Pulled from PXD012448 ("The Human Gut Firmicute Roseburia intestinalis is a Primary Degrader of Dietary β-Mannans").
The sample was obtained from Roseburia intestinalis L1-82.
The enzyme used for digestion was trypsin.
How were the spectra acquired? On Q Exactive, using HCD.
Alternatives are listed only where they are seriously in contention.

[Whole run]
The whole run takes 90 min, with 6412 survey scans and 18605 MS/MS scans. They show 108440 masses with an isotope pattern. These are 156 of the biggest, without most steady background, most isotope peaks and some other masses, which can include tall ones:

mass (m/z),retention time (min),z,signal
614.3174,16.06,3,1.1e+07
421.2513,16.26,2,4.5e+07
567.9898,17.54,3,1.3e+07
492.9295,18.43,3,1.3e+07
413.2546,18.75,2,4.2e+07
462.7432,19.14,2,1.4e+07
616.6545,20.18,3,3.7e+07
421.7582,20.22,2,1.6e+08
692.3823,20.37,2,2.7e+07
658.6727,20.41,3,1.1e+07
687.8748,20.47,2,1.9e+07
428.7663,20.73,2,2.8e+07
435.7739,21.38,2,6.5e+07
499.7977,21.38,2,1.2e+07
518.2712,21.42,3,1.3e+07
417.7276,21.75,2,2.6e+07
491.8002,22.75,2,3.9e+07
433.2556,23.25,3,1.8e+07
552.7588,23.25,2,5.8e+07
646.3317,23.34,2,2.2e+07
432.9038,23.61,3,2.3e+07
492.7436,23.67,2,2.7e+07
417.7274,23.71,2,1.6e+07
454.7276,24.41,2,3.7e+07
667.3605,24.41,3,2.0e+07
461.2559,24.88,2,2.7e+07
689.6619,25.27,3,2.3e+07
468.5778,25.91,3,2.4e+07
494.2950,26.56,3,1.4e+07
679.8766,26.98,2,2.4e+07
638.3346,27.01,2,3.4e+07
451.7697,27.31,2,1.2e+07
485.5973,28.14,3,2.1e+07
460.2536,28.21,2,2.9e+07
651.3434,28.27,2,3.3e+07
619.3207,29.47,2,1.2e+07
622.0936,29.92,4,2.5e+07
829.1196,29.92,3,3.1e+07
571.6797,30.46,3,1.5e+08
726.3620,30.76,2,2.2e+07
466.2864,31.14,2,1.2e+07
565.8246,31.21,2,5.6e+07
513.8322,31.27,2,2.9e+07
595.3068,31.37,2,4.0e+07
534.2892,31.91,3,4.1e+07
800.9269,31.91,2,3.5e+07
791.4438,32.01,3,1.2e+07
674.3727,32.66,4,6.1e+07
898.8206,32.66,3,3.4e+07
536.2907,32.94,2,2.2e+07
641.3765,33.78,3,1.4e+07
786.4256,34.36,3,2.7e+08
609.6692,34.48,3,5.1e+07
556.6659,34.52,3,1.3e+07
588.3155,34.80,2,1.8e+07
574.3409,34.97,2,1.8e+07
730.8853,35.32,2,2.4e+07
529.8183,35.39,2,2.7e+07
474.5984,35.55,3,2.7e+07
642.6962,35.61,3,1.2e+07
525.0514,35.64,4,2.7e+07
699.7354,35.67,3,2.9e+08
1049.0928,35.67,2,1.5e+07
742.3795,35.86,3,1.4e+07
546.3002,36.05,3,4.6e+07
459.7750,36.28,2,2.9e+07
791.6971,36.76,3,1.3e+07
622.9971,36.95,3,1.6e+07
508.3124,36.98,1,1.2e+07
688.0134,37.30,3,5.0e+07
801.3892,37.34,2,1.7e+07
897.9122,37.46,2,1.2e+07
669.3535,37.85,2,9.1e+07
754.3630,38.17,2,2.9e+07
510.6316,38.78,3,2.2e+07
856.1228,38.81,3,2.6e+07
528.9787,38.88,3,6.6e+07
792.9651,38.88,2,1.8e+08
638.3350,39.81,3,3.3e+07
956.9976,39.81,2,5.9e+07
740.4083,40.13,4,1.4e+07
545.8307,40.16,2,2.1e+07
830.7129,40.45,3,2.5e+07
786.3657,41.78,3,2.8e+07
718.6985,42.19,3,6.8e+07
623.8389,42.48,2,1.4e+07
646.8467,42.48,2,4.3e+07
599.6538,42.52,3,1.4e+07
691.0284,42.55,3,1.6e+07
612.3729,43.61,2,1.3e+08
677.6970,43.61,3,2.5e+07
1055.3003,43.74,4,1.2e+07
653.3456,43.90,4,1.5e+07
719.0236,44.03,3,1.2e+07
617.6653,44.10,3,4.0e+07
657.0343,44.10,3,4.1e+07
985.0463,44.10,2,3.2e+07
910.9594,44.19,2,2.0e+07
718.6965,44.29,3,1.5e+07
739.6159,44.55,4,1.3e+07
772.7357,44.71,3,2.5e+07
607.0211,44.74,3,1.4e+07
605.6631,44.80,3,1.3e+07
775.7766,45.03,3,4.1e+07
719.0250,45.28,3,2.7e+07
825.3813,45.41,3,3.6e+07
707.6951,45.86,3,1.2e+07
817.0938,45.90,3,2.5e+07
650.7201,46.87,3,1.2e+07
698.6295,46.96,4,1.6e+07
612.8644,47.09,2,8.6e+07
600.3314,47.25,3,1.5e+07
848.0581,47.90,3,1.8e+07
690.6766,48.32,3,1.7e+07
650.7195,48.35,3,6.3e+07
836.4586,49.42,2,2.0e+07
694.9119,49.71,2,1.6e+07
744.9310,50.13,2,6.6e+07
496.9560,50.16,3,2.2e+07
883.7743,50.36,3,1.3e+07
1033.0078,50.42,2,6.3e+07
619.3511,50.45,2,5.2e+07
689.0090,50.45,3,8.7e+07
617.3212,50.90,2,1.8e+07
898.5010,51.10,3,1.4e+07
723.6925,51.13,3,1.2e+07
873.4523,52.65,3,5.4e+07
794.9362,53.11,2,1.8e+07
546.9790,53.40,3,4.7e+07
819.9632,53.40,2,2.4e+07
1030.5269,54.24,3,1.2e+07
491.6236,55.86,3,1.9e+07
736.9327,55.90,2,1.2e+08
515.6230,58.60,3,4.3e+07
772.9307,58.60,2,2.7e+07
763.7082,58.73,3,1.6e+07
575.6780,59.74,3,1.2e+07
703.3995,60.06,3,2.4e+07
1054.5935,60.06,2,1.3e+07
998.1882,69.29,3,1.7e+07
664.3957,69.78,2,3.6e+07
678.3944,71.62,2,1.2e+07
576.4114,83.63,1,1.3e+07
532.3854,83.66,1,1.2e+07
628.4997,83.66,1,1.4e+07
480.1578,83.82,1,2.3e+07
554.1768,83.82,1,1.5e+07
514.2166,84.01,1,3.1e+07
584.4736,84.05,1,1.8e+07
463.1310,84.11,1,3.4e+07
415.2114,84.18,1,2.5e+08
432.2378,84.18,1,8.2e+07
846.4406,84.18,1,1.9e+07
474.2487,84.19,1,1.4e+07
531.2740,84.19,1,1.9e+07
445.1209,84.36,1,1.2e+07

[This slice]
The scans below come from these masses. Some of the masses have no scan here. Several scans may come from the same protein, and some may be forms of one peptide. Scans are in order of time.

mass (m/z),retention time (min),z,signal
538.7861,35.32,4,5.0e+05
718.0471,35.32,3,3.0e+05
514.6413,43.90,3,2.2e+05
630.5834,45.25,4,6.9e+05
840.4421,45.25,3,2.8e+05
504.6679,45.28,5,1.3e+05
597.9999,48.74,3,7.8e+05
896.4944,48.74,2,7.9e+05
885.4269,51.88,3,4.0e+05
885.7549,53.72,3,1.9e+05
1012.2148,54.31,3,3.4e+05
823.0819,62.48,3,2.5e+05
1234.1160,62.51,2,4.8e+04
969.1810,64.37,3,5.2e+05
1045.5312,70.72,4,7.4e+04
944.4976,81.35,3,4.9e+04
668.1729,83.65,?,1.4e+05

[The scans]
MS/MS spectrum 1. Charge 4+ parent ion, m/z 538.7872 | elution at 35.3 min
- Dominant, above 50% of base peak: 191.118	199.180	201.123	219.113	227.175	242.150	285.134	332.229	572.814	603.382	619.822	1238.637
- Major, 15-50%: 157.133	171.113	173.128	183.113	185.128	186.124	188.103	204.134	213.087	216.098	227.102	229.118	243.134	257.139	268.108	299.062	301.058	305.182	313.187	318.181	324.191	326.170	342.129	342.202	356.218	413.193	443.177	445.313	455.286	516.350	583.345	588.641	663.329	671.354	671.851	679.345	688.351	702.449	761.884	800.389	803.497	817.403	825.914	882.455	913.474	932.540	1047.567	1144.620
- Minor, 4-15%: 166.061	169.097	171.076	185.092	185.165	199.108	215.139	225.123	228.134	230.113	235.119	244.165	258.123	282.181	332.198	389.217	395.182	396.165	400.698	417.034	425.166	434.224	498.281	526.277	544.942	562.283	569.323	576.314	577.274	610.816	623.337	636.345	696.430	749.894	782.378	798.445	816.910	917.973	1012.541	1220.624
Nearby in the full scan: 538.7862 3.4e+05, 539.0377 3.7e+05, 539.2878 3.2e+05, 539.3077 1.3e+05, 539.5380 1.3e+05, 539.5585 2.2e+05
Ion assignments: 305.18 (y3), 434.22 (y4), 562.28 (y5), 663.33 (y6), 800.39 (y7), 400.70 (y7 2+), 913.47 (y8), 1012.54 (y9), 1238.64 (y11), 619.82 (y11 2+), 688.35 (y12 2+), 761.88 (y13 2+), 825.91 (y14 2+), 882.46 (y15 2+), 588.64 (y15 3+), 917.97 (y16 2+), 171.11 (b2), 318.18 (b3), 389.22 (b4), 782.38 (y7-H2O), 1220.62 (y11-H2O), 610.82 (y11-H2O 2+), 679.35 (y12-H2O 2+), 816.91 (y14-H2O 2+), 817.40 (y14-NH3 2+), 313.19 (int AIQ), 324.19 (int EVL-H2O), 326.17 (int PEV), 332.20 (int LFA), 342.20 (int EVL), 413.19 (int QFH), 526.28 (int IQFH), 576.31 (int PEVLH)
Suggested sequence: GLFAIQFHPEVLHTQEGTK
Confidence in the match: 0.98

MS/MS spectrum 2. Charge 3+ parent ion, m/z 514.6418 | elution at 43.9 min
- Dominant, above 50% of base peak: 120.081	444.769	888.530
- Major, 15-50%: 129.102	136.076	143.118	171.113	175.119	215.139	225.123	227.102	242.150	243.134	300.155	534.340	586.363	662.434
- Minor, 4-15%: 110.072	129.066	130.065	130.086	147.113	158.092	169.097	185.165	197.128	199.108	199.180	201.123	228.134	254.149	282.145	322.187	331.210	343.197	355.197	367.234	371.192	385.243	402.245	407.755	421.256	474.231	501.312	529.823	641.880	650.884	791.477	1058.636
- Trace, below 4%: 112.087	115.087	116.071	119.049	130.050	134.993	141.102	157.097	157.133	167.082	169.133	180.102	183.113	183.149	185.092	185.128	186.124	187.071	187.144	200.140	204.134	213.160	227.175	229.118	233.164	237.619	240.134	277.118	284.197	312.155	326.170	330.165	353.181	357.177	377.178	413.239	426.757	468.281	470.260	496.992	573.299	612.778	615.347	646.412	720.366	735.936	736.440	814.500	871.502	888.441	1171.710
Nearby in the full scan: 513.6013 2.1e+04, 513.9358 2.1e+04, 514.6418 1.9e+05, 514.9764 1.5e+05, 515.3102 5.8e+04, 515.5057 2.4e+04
Ion assignments: 175.12 (y1), 322.19 (y2), 421.26 (y3), 534.34 (y4), 662.43 (y5), 791.48 (y6), 888.53 (y7), 444.77 (y7 2+), 501.31 (y8 2+), 1058.64 (y9), 529.82 (y9 2+), 1171.71 (y10), 586.36 (y10 2+), 650.88 (y11 2+), 735.94 (y13 2+), 129.07 (b2), 242.15 (b3), 371.19 (b4), 158.09 (y1-NH3), 871.50 (y7-NH3), 641.88 (y11-H2O 2+), 353.18 (b4-H2O), 343.20 (a4), 143.12 (int GL-CO), 171.11 (int GL), 185.17 (int LV-CO), 199.11 (int PE-CO), 213.16 (int LV), 215.14 (int LE-CO), 225.12 (int LE-H2O), 227.10 (int PE), 243.13 (int LE), 282.15 (int GLE-H2O), 284.20 (int LGI), 300.16 (int GLE), 355.20 (int PEK), 413.24 (int GLEL), 468.28 (int IPEK), 112.09 (imm(R-NH3)), 120.08 (imm(F)), 736.44 (y13 2+ isotope)
Suggested sequence: AGLELGIPEKLVFR
Confidence in the match: 0.99

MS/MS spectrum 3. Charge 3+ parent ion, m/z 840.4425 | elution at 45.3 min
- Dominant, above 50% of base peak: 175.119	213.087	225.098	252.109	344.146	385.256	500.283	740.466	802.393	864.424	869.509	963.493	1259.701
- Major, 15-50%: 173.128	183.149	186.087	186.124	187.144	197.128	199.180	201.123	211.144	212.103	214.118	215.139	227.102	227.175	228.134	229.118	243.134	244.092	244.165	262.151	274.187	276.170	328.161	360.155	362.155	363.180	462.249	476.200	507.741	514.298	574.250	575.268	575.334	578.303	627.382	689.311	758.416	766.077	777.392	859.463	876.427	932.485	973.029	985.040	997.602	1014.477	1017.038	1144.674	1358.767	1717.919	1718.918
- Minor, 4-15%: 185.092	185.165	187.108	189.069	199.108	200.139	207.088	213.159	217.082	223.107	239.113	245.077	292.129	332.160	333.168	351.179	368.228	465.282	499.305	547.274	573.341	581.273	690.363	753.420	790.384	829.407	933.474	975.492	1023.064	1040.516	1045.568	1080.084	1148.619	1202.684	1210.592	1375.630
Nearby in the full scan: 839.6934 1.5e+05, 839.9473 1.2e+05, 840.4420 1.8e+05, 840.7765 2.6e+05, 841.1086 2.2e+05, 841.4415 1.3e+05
Ion assignments: 175.12 (y1), 385.26 (y3), 514.30 (y4), 627.38 (y5), 740.47 (y6), 869.51 (y7), 997.60 (y8), 499.31 (y8 2+), 1144.67 (y9), 1259.70 (y10), 1358.77 (y11), 753.42 (y12 2+), 1717.92 (y14), 859.46 (y14 2+), 973.03 (y17 2+), 225.10 (b2), 362.16 (b3), 476.20 (b4), 575.27 (b5), 689.31 (b7), 802.39 (b8), 1014.48 (b10), 507.74 (b10 2+), 581.27 (b11 2+), 1375.63 (b13), 368.23 (y3-NH3), 207.09 (b2-H2O), 344.15 (b3-H2O), 547.27 (a5), 183.15 (int LP-CO), 185.09 (int PD-CO), 186.12 (int NV-CO), 199.11 (int EP-CO), 199.18 (int II-CO), 211.14 (int LP), 213.09 (int PD), 214.12 (int NV), 215.14 (int EI-CO), 227.10 (int EP), 227.18 (int II), 228.13 (int GGL), 243.13 (int EI), 252.11 (int HN), 276.17 (int FK), 328.16 (int NVGG), 351.18 (int HNV), 360.16 (int PDF), 574.25 (int PDFVD), 1718.92 (y14 isotope)
Suggested sequence: SHHNVGGLPDFVDFKEIIEPLR
Confidence in the match: 0.99

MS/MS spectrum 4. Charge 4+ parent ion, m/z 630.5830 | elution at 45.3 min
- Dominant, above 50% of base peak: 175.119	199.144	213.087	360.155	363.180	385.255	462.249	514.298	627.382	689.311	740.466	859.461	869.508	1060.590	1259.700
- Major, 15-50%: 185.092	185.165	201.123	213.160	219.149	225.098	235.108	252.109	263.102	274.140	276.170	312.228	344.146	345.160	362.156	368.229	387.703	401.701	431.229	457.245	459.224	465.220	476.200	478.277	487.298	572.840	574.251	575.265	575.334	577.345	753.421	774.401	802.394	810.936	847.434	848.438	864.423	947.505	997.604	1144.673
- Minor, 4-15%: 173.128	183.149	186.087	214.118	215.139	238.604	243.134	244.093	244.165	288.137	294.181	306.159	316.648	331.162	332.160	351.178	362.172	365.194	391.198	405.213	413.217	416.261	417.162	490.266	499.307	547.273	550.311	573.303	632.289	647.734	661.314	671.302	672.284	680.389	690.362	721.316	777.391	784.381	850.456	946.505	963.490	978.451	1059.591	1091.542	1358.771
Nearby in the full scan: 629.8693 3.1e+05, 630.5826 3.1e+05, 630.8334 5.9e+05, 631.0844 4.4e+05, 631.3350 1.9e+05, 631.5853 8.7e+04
Same neutral mass as scan 3, at another charge and at about the same time. Recurring here: that scan's y7, y8, y8 2+, y9, y10, y11, y12 2+ and y14 2+.
Ion assignments: 175.12 (y1), 385.26 (y3), 514.30 (y4), 627.38 (y5), 740.47 (y6), 869.51 (y7), 997.60 (y8), 499.31 (y8 2+), 1144.67 (y9), 572.84 (y9 2+), 1259.70 (y10), 1358.77 (y11), 753.42 (y12 2+), 810.94 (y13 2+), 859.46 (y14 2+), 225.10 (b2), 362.16 (b3), 476.20 (b4), 238.60 (b4 2+), 575.27 (b5), 288.14 (b5 2+), 632.29 (b6), 316.65 (b6 2+), 689.31 (b7), 345.16 (b7 2+), 802.39 (b8), 401.70 (b8 2+), 368.23 (y3-NH3), 850.46 (y14-H2O 2+), 344.15 (b3-H2O), 671.30 (b7-H2O), 672.28 (b7-NH3), 784.38 (b8-H2O), 547.27 (a5), 661.31 (a7), 774.40 (a8), 185.09 (int PD-CO), 213.09 (int PD), 214.12 (int NV), 215.14 (int EI-CO), 235.11 (int DF-CO), 243.13 (int EI), 252.11 (int HN), 263.10 (int DF), 276.17 (int FK), 351.18 (int HNV), 360.16 (int PDF), 362.17 (int DFV), 391.20 (int DFK), 405.21 (int FKE), 459.22 (int PDFV), 490.27 (int VDFK), 574.25 (int PDFVD), 721.32 (int PDFVDF)
Suggested sequence: SHHNVGGLPDFVDFKEIIEPLR
Confidence in the match: 0.99

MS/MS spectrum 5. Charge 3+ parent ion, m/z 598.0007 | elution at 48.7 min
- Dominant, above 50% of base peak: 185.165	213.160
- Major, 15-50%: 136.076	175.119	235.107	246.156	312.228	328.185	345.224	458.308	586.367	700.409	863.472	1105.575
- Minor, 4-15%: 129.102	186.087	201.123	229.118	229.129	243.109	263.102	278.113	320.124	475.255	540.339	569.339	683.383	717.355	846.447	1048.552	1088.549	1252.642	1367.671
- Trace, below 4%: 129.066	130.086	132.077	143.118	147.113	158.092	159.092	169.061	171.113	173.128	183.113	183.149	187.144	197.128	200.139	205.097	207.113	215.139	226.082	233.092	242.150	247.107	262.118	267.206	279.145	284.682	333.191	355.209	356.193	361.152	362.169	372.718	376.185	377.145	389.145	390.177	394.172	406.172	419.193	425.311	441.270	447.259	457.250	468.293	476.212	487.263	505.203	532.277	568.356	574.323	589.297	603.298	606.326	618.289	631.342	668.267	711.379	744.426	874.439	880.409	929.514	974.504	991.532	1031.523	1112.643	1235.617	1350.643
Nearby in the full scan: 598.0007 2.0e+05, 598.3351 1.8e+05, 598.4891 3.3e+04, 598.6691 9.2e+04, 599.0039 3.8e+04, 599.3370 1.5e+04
Ion assignments: 175.12 (y1), 246.16 (y2), 345.22 (y3), 458.31 (y4), 586.37 (y5), 700.41 (y6), 863.47 (y7), 991.53 (y8), 1048.55 (y9), 1105.58 (y10), 1252.64 (y11), 1367.67 (y12), 213.16 (b2), 312.23 (b3), 425.31 (b4), 540.34 (b5), 744.43 (b7), 929.51 (b9), 158.09 (y1-NH3), 229.13 (y2-NH3), 569.34 (y5-NH3), 683.38 (y6-NH3), 846.45 (y7-NH3), 974.50 (y8-NH3), 1031.52 (y9-NH3), 1088.55 (y10-NH3), 1235.62 (y11-NH3), 1350.64 (y12-NH3), 185.17 (a2), 143.12 (int VA-CO), 171.11 (int VA), 186.09 (int GQ), 201.12 (int ID-CO), 205.10 (int FG), 229.12 (int ID), 235.11 (int DF-CO), 242.15 (int QL), 243.11 (int NQ), 262.12 (int FGG), 263.10 (int DF), 278.11 (int YN), 320.12 (int DFG), 328.19 (int VID), 356.19 (int NQL), 376.19 (int IDF), 377.15 (int DFGG), 390.18 (int FGGQ), 406.17 (int QYN), 441.27 (int IVID), 475.26 (int VIDF), 136.08 (imm(Y))
Suggested sequence: VIVIDFGGQYNQLVAR
Confidence in the match: 0.99

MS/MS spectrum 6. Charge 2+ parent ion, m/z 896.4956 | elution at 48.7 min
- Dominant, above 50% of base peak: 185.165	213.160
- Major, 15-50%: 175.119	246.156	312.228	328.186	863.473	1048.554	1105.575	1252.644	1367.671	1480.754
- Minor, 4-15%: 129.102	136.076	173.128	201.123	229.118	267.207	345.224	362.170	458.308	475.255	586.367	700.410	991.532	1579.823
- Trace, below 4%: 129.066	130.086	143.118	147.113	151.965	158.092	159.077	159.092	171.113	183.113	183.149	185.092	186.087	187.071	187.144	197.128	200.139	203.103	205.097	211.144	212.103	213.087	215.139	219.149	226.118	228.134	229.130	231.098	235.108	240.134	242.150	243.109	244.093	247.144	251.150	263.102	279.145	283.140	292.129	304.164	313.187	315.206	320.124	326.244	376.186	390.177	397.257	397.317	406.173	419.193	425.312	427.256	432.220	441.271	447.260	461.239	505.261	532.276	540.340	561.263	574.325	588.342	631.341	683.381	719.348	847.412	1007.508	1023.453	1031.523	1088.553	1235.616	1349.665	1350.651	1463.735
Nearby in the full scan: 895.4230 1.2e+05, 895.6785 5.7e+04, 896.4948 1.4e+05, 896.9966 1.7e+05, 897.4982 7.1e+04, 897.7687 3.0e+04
The same neutral mass as scan 5, at another charge and at about the same time. Recurring here: scan 5's y5, y6, y7, y8, y9, y10, y11 and y12.
Ion assignments: 175.12 (y1), 246.16 (y2), 345.22 (y3), 458.31 (y4), 586.37 (y5), 700.41 (y6), 863.47 (y7), 991.53 (y8), 1048.55 (y9), 1105.58 (y10), 1252.64 (y11), 1367.67 (y12), 1480.75 (y13), 1579.82 (y14), 213.16 (b2), 312.23 (b3), 425.31 (b4), 540.34 (b5), 158.09 (y1-NH3), 229.13 (y2-NH3), 683.38 (y6-NH3), 1031.52 (y9-NH3), 1088.55 (y10-NH3), 1235.62 (y11-NH3), 1349.67 (y12-H2O), 1350.65 (y12-NH3), 1463.74 (y13-NH3), 185.17 (a2), 397.32 (a4), 143.12 (int VA-CO), 171.11 (int VA), 186.09 (int GQ), 201.12 (int ID-CO), 205.10 (int FG), 229.12 (int ID), 235.11 (int DF-CO), 242.15 (int QL), 243.11 (int NQ), 263.10 (int DF), 292.13 (int QY), 320.12 (int DFG), 326.24 (int IVI), 328.19 (int VID), 376.19 (int IDF), 390.18 (int FGGQ), 406.17 (int QYN), 441.27 (int IVID), 475.26 (int VIDF), 136.08 (imm(Y))
Suggested sequence: VIVIDFGGQYNQLVAR
Confidence in the match: 0.99

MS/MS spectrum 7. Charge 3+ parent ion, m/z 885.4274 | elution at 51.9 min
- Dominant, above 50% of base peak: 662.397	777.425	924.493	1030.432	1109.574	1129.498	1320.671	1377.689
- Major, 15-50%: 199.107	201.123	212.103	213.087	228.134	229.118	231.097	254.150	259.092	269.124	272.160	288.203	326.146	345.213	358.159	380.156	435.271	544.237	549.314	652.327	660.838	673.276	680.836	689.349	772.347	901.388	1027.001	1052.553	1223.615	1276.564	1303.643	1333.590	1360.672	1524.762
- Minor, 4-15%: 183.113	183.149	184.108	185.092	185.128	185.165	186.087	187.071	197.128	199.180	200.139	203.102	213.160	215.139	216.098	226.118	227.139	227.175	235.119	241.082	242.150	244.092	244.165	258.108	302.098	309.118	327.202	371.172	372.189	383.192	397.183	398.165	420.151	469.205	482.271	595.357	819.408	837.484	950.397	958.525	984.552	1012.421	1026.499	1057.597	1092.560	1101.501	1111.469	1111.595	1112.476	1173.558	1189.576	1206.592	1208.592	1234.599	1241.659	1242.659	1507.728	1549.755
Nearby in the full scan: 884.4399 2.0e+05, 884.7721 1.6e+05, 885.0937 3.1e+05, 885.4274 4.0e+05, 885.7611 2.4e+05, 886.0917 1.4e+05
Ion assignments: 288.20 (y2), 435.27 (y3), 549.31 (y4), 662.40 (y5), 777.43 (y6), 924.49 (y7), 1052.55 (y8), 1109.57 (y9), 1223.62 (y10), 1320.67 (y11), 660.84 (y11 2+), 1377.69 (y12), 689.35 (y12 2+), 1524.76 (y13), 372.19 (b3), 544.24 (b5), 673.28 (b6), 772.35 (b7), 901.39 (b8), 1030.43 (b9), 1129.50 (b10), 1276.56 (b11), 1333.59 (b12), 1206.59 (y10-NH3), 1303.64 (y11-NH3), 652.33 (y11-NH3 2+), 1360.67 (y12-NH3), 680.84 (y12-NH3 2+), 1507.73 (y13-NH3), 226.12 (b2-NH3), 1012.42 (b9-H2O), 1112.48 (b10-NH3), 1101.50 (a10), 184.11 (int PN-CO), 186.09 (int GQ), 187.07 (int EG), 200.14 (int LN-CO), 201.12 (int EV-CO), 212.10 (int PN), 216.10 (int NE-CO), 228.13 (int LN), 229.12 (int EV), 231.10 (int EE-CO), 241.08 (int EE-H2O), 244.09 (int NE), 259.09 (int EE), 269.12 (int GPN), 302.10 (int EGD), 326.15 (int GPNG), 358.16 (int EVE), 397.18 (int PNGQ)
Suggested sequence: KNEGDEVEEVFGPNGQFDLNFIR selected as M+1
Confidence in the match: 0.99

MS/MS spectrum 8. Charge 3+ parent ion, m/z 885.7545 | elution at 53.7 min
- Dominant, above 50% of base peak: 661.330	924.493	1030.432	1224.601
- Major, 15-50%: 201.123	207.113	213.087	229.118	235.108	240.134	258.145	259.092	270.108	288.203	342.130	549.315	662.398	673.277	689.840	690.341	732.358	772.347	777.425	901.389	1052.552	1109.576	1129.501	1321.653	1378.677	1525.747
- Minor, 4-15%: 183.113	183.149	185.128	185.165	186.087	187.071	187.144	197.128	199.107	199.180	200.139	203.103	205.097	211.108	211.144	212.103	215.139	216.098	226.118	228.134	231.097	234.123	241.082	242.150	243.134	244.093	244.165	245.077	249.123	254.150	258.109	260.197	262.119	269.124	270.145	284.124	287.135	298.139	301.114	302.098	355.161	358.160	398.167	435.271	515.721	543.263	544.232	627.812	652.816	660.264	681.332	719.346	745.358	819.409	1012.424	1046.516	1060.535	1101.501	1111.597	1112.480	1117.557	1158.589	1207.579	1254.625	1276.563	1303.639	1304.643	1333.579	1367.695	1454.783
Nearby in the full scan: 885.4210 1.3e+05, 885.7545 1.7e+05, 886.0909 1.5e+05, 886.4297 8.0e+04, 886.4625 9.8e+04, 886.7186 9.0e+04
Ion assignments: 288.20 (y2), 435.27 (y3), 549.32 (y4), 662.40 (y5), 777.43 (y6), 924.49 (y7), 1052.55 (y8), 1109.58 (y9), 1224.60 (y10), 1321.65 (y11), 661.33 (y11 2+), 1378.68 (y12), 689.84 (y12 2+), 1525.75 (y13), 544.23 (b5), 673.28 (b6), 772.35 (b7), 901.39 (b8), 1030.43 (b9), 515.72 (b9 2+), 1129.50 (b10), 1276.56 (b11), 1333.58 (b12), 1207.58 (y10-NH3), 1303.64 (y11-H2O), 652.82 (y11-NH3 2+), 681.33 (y12-NH3 2+), 226.12 (b2-NH3), 355.16 (b3-NH3), 1012.42 (b9-H2O), 1112.48 (b10-NH3), 1101.50 (a10), 186.09 (int GQ), 187.07 (int EG), 200.14 (int LN-CO), 201.12 (int EV-CO), 205.10 (int FG), 211.11 (int EV-H2O), 213.09 (int PN[Deamidated]), 216.10 (int NE-CO), 228.13 (int LN), 229.12 (int EV), 231.10 (int EE-CO), 234.12 (int NF-CO), 241.08 (int EE-H2O), 244.09 (int NE), 245.08 (int DE), 259.09 (int EE), 262.12 (int NF), 270.11 (int GPN[Deamidated]), 301.11 (int NEG), 302.10 (int EGD), 358.16 (int EVE), 398.17 (int PN[Deamidated]GQ), 660.26 (int PN[Deamidated]GQFD), 690.34 (y12 2+ isotope), 1304.64 (y11-H2O isotope)
Suggested sequence: KNEGDEVEEVFGPN[Deamidated]GQFDLNFIR selected as M+1
Confidence in the match: 0.90

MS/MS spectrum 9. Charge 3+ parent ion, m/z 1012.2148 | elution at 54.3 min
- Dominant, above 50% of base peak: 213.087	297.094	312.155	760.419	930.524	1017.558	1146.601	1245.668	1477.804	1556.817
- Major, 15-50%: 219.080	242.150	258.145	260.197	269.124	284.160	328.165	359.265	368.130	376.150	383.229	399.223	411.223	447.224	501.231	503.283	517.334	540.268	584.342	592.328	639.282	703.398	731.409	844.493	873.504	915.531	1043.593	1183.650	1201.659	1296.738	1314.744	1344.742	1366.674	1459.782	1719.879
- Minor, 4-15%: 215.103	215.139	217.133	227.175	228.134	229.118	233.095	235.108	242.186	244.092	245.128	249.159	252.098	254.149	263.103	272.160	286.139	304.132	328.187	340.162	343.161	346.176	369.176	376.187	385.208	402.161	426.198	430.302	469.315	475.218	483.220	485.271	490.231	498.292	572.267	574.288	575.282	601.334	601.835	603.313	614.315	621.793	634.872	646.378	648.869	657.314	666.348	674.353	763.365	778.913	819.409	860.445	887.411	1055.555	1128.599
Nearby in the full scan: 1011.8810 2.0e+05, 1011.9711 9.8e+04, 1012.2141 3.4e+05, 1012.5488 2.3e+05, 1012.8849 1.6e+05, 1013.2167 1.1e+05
Ion assignments: 260.20 (y2), 359.27 (y3), 430.30 (y4), 517.33 (y5), 646.38 (y6), 703.40 (y7), 760.42 (y8), 873.50 (y9), 930.52 (y10), 1017.56 (y11), 1146.60 (y12), 1245.67 (y13), 1344.74 (y14), 1556.82 (y16), 778.91 (y16 2+), 1719.88 (y17), 860.45 (y17 2+), 242.19 (b2), 469.32 (b5), 584.34 (b6), 731.41 (b7), 844.49 (b8), 915.53 (b9), 1043.59 (b10), 1201.66 (b12), 601.33 (b12 2+), 1314.74 (b13), 1477.80 (b14), 1128.60 (y12-H2O), 284.16 (b6-NH3 2+), 1183.65 (b12-H2O), 592.33 (b12-H2O 2+), 1296.74 (b13-H2O), 648.87 (b13-H2O 2+), 213.09 (int PD), 215.10 (int VD), 215.14 (int TI), 228.13 (int GAV), 229.12 (int VE), 235.11 (int DF-CO), 242.15 (int IGA), 244.09 (int GGE), 254.15 (int GTI-H2O), 258.15 (int SGL), 263.10 (int DF), 272.16 (int GTI), 286.14 (int AVD), 312.16 (int PDV), 328.19 (int VVE), 343.16 (int GAVD), 376.15 (int YPD), 376.19 (int DFL), 411.22 (int PDVV), 447.22 (int DFLA), 475.22 (int YPDV), 540.27 (int PDVVE), 601.84 (b12 2+ isotope)
Suggested sequence: KIGAVDFLAQGTIYPDVVESGLGGESAVIK selected as M+1
Confidence in the match: 0.99

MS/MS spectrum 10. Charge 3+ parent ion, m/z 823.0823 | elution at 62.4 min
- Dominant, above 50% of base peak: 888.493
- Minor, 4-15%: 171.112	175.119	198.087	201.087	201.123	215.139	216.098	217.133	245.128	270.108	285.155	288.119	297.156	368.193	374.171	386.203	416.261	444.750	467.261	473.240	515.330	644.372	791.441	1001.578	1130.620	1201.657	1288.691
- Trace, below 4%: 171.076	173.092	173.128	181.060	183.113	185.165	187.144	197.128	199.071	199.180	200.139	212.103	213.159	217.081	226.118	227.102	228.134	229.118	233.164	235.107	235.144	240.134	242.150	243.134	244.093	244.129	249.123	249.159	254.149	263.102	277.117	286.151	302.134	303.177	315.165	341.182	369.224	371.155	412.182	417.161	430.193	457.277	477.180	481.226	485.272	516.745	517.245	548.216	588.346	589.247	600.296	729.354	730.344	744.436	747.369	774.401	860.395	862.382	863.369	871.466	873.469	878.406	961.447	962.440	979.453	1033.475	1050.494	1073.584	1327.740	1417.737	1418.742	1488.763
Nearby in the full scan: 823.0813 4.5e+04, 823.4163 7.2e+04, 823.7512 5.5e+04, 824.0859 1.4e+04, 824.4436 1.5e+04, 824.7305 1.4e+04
Ion assignments: 175.12 (y1), 303.18 (y2), 416.26 (y3), 515.33 (y4), 644.37 (y5), 791.44 (y6), 888.49 (y7), 444.75 (y7 2+), 1001.58 (y8), 1130.62 (y9), 1201.66 (y10), 1288.69 (y11), 1417.74 (y12), 1488.76 (y13), 171.11 (b2), 285.16 (b3), 386.20 (b4), 485.27 (b5), 600.30 (b6), 747.37 (b7), 878.41 (b8), 979.45 (b9), 1050.49 (b10), 286.15 (y2-NH3), 871.47 (y7-NH3), 368.19 (b4-H2O), 467.26 (b5-H2O), 729.35 (b7-H2O), 730.34 (b7-NH3), 860.40 (b8-H2O), 961.45 (b9-H2O), 457.28 (a5), 173.09 (int TA), 173.13 (int TV-CO), 183.11 (int TV-H2O), 185.17 (int VL-CO), 198.09 (int NT-H2O), 199.07 (int ES-H2O), 201.09 (int AE), 201.12 (int TV), 213.16 (int VL), 215.14 (int EI-CO), 216.10 (int NT), 217.08 (int ES), 217.13 (int PF-CO), 229.12 (int EV), 235.11 (int DF-CO), 242.15 (int LQ), 243.13 (int EI), 245.13 (int PF), 249.12 (int FE-CO), 263.10 (int DF), 270.11 (int AES-H2O), 277.12 (int FE), 288.12 (int AES), 297.16 (int VNT-H2O), 302.13 (int TAE), 315.17 (int VNT), 374.17 (int PFE), 417.16 (int ESAE), 430.19 (int NTVD), 473.24 (int PFEV), 1418.74 (y12 isotope)
Suggested sequence: AVNTVDFMTAESAEIPFEVLQR
Confidence in the match: 0.99

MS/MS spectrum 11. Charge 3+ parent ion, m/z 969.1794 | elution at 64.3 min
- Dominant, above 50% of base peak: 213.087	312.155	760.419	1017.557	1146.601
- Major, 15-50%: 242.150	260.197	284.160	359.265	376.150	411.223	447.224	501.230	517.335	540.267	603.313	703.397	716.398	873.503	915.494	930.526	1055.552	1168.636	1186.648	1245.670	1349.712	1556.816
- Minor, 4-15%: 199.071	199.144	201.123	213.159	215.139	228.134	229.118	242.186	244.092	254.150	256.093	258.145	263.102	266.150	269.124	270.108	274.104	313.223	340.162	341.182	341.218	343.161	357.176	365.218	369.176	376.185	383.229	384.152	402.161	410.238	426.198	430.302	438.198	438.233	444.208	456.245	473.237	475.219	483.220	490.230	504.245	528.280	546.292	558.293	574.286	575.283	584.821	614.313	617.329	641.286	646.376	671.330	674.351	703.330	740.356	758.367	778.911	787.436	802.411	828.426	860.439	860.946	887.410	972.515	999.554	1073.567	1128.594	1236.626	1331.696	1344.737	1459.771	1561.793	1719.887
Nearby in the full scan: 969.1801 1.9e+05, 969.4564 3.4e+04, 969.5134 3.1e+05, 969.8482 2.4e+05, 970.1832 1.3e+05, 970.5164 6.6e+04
Ion assignments: 260.20 (y2), 359.27 (y3), 430.30 (y4), 517.34 (y5), 646.38 (y6), 703.40 (y7), 760.42 (y8), 873.50 (y9), 930.53 (y10), 1017.56 (y11), 1146.60 (y12), 1245.67 (y13), 1344.74 (y14), 1459.77 (y15), 1556.82 (y16), 778.91 (y16 2+), 1719.89 (y17), 860.44 (y17 2+), 242.15 (b3), 341.22 (b4), 456.25 (b5), 603.31 (b6), 716.40 (b7), 787.44 (b8), 915.49 (b9), 972.52 (b10), 1073.57 (b11), 1186.65 (b12), 1349.71 (b13), 1561.79 (b15), 242.19 (y2-H2O), 999.55 (y11-H2O), 1128.59 (y12-H2O), 438.23 (b5-H2O), 1055.55 (b11-H2O), 1168.64 (b12-H2O), 1331.70 (b13-H2O), 313.22 (a4), 199.14 (int VV), 201.12 (int VE-CO), 213.09 (int PD), 213.16 (int VI), 215.14 (int TI), 228.13 (int GAV), 229.12 (int VE), 244.09 (int GGE), 256.09 (int ESG-H2O), 258.15 (int SGL), 263.10 (int DF), 274.10 (int ESG), 312.16 (int PDV), 343.16 (int GAVD), 357.18 (int LGGE), 376.15 (int YPD), 376.19 (int DFL), 411.22 (int PDVV), 447.22 (int DFLA), 475.22 (int YPDV), 540.27 (int PDVVE), 860.95 (y17 2+ isotope)
Suggested sequence: IGAVDFLAQGTIYPDVVESGLGGESAVIK
Confidence in the match: 0.99

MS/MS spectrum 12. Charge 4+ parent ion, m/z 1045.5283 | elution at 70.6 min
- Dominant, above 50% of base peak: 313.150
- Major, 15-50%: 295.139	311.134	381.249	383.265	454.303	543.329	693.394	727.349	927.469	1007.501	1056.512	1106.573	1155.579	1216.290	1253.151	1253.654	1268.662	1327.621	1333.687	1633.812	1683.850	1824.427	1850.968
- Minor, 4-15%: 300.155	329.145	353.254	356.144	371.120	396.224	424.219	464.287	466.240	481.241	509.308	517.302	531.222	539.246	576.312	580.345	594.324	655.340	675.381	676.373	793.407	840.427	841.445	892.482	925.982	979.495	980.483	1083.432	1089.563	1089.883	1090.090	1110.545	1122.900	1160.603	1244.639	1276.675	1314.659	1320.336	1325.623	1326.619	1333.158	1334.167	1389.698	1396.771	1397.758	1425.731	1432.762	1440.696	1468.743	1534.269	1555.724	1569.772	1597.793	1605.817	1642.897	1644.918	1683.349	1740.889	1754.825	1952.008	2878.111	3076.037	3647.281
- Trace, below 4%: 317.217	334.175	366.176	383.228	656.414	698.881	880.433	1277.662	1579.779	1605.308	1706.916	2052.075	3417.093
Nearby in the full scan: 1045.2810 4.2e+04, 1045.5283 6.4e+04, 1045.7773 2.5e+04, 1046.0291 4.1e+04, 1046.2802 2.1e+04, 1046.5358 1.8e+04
Ion assignments: none made
Suggested sequence: unassigned

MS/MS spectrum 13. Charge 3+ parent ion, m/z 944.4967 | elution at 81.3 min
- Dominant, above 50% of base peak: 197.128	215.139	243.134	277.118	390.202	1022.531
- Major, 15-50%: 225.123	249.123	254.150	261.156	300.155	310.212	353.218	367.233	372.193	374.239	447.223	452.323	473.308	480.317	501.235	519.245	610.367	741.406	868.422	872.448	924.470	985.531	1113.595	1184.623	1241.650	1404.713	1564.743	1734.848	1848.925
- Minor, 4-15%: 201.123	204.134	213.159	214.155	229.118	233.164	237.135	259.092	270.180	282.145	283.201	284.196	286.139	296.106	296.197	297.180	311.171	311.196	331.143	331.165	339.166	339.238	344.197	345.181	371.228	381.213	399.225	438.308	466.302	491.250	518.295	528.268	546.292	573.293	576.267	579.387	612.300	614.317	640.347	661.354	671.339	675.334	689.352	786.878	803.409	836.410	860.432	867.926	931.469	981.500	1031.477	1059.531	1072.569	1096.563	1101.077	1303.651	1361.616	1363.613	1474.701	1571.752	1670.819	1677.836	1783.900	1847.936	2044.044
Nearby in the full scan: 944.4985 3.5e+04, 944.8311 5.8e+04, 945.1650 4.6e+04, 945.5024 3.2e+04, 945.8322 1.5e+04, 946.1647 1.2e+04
Ion assignments: 204.13 (y2), 261.16 (y3), 374.24 (y4), 473.31 (y5), 610.37 (y6), 741.41 (y7), 872.45 (y8), 985.53 (y9), 1113.60 (y10), 1184.62 (y11), 1241.65 (y12), 1404.71 (y13), 1564.74 (y14), 1677.84 (y15), 1734.85 (y16), 867.93 (y16 2+), 1847.94 (y17), 924.47 (y17 2+), 2044.04 (y19), 1022.53 (y19 2+), 243.13 (b2), 390.20 (b3), 519.25 (b4), 689.35 (b6), 1096.56 (y10-NH3), 225.12 (b2-H2O), 372.19 (b3-H2O), 501.24 (b4-H2O), 614.32 (b5-H2O), 671.34 (b6-H2O), 215.14 (a2), 491.25 (a4), 661.35 (a6), 197.13 (int VP), 213.16 (int VL), 237.14 (int HV), 249.12 (int FE-CO), 254.15 (int GVP), 270.18 (int LGV), 277.12 (int FE), 282.15 (int ELG-H2O), 284.20 (int LGL), 296.20 (int VPV), 300.16 (int ELG), 310.21 (int PVL), 331.14 (int GLC[Carbamidomethyl]), 353.22 (int GVPV), 367.23 (int LGVP), 399.23 (int ELGV), 447.22 (int FELG), 480.32 (int PVLGL), 640.35 (int PVLGLC[Carbamidomethyl]), 868.42 (y16 2+ isotope)
Suggested sequence: ELFELGVPVLGLC[Carbamidomethyl]YGAQLMMHVLGGK
Confidence in the match: 0.99

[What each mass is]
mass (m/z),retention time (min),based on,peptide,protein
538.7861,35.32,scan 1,GLFAIQFHPEVLHTQEGTK,guaA
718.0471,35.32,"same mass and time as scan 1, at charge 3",GLFAIQFHPEVLHTQEGTK,guaA
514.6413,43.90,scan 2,AGLELGIPEKLVFR,guaA
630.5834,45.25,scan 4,SHHNVGGLPDFVDFKEIIEPLR,guaA
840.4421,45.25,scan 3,SHHNVGGLPDFVDFKEIIEPLR,guaA
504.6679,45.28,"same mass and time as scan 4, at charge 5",SHHNVGGLPDFVDFKEIIEPLR,guaA
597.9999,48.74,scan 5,VIVIDFGGQYNQLVAR,guaA
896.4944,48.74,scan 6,VIVIDFGGQYNQLVAR,guaA
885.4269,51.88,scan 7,KNEGDEVEEVFGPNGQFDLNFIR selected as M+1,guaA
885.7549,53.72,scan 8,KNEGDEVEEVFGPN[Deamidated]GQFDLNFIR selected as M+1,guaA
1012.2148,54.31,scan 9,KIGAVDFLAQGTIYPDVVESGLGGESAVIK selected as M+1,guaA
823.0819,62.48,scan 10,AVNTVDFMTAESAEIPFEVLQR,guaA
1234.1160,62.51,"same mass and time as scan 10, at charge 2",AVNTVDFMTAESAEIPFEVLQR,guaA
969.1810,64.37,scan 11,IGAVDFLAQGTIYPDVVESGLGGESAVIK,guaA
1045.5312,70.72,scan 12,unlabelled,-
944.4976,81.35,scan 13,ELFELGVPVLGLC[Carbamidomethyl]YGAQLMMHVLGGK,guaA
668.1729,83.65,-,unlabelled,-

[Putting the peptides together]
- Scans 1, 2, 3, 4, 5, 6, 7, 8, 9, 10, 11 and 13: 9 peptides of GMP synthase [glutamine-hydrolyzing] (guaA, C7G557). These scans cover residues 6-21, 70-95, 162-180, 255-277, 315-366, 376-389 and 473-494 of its 524 residues.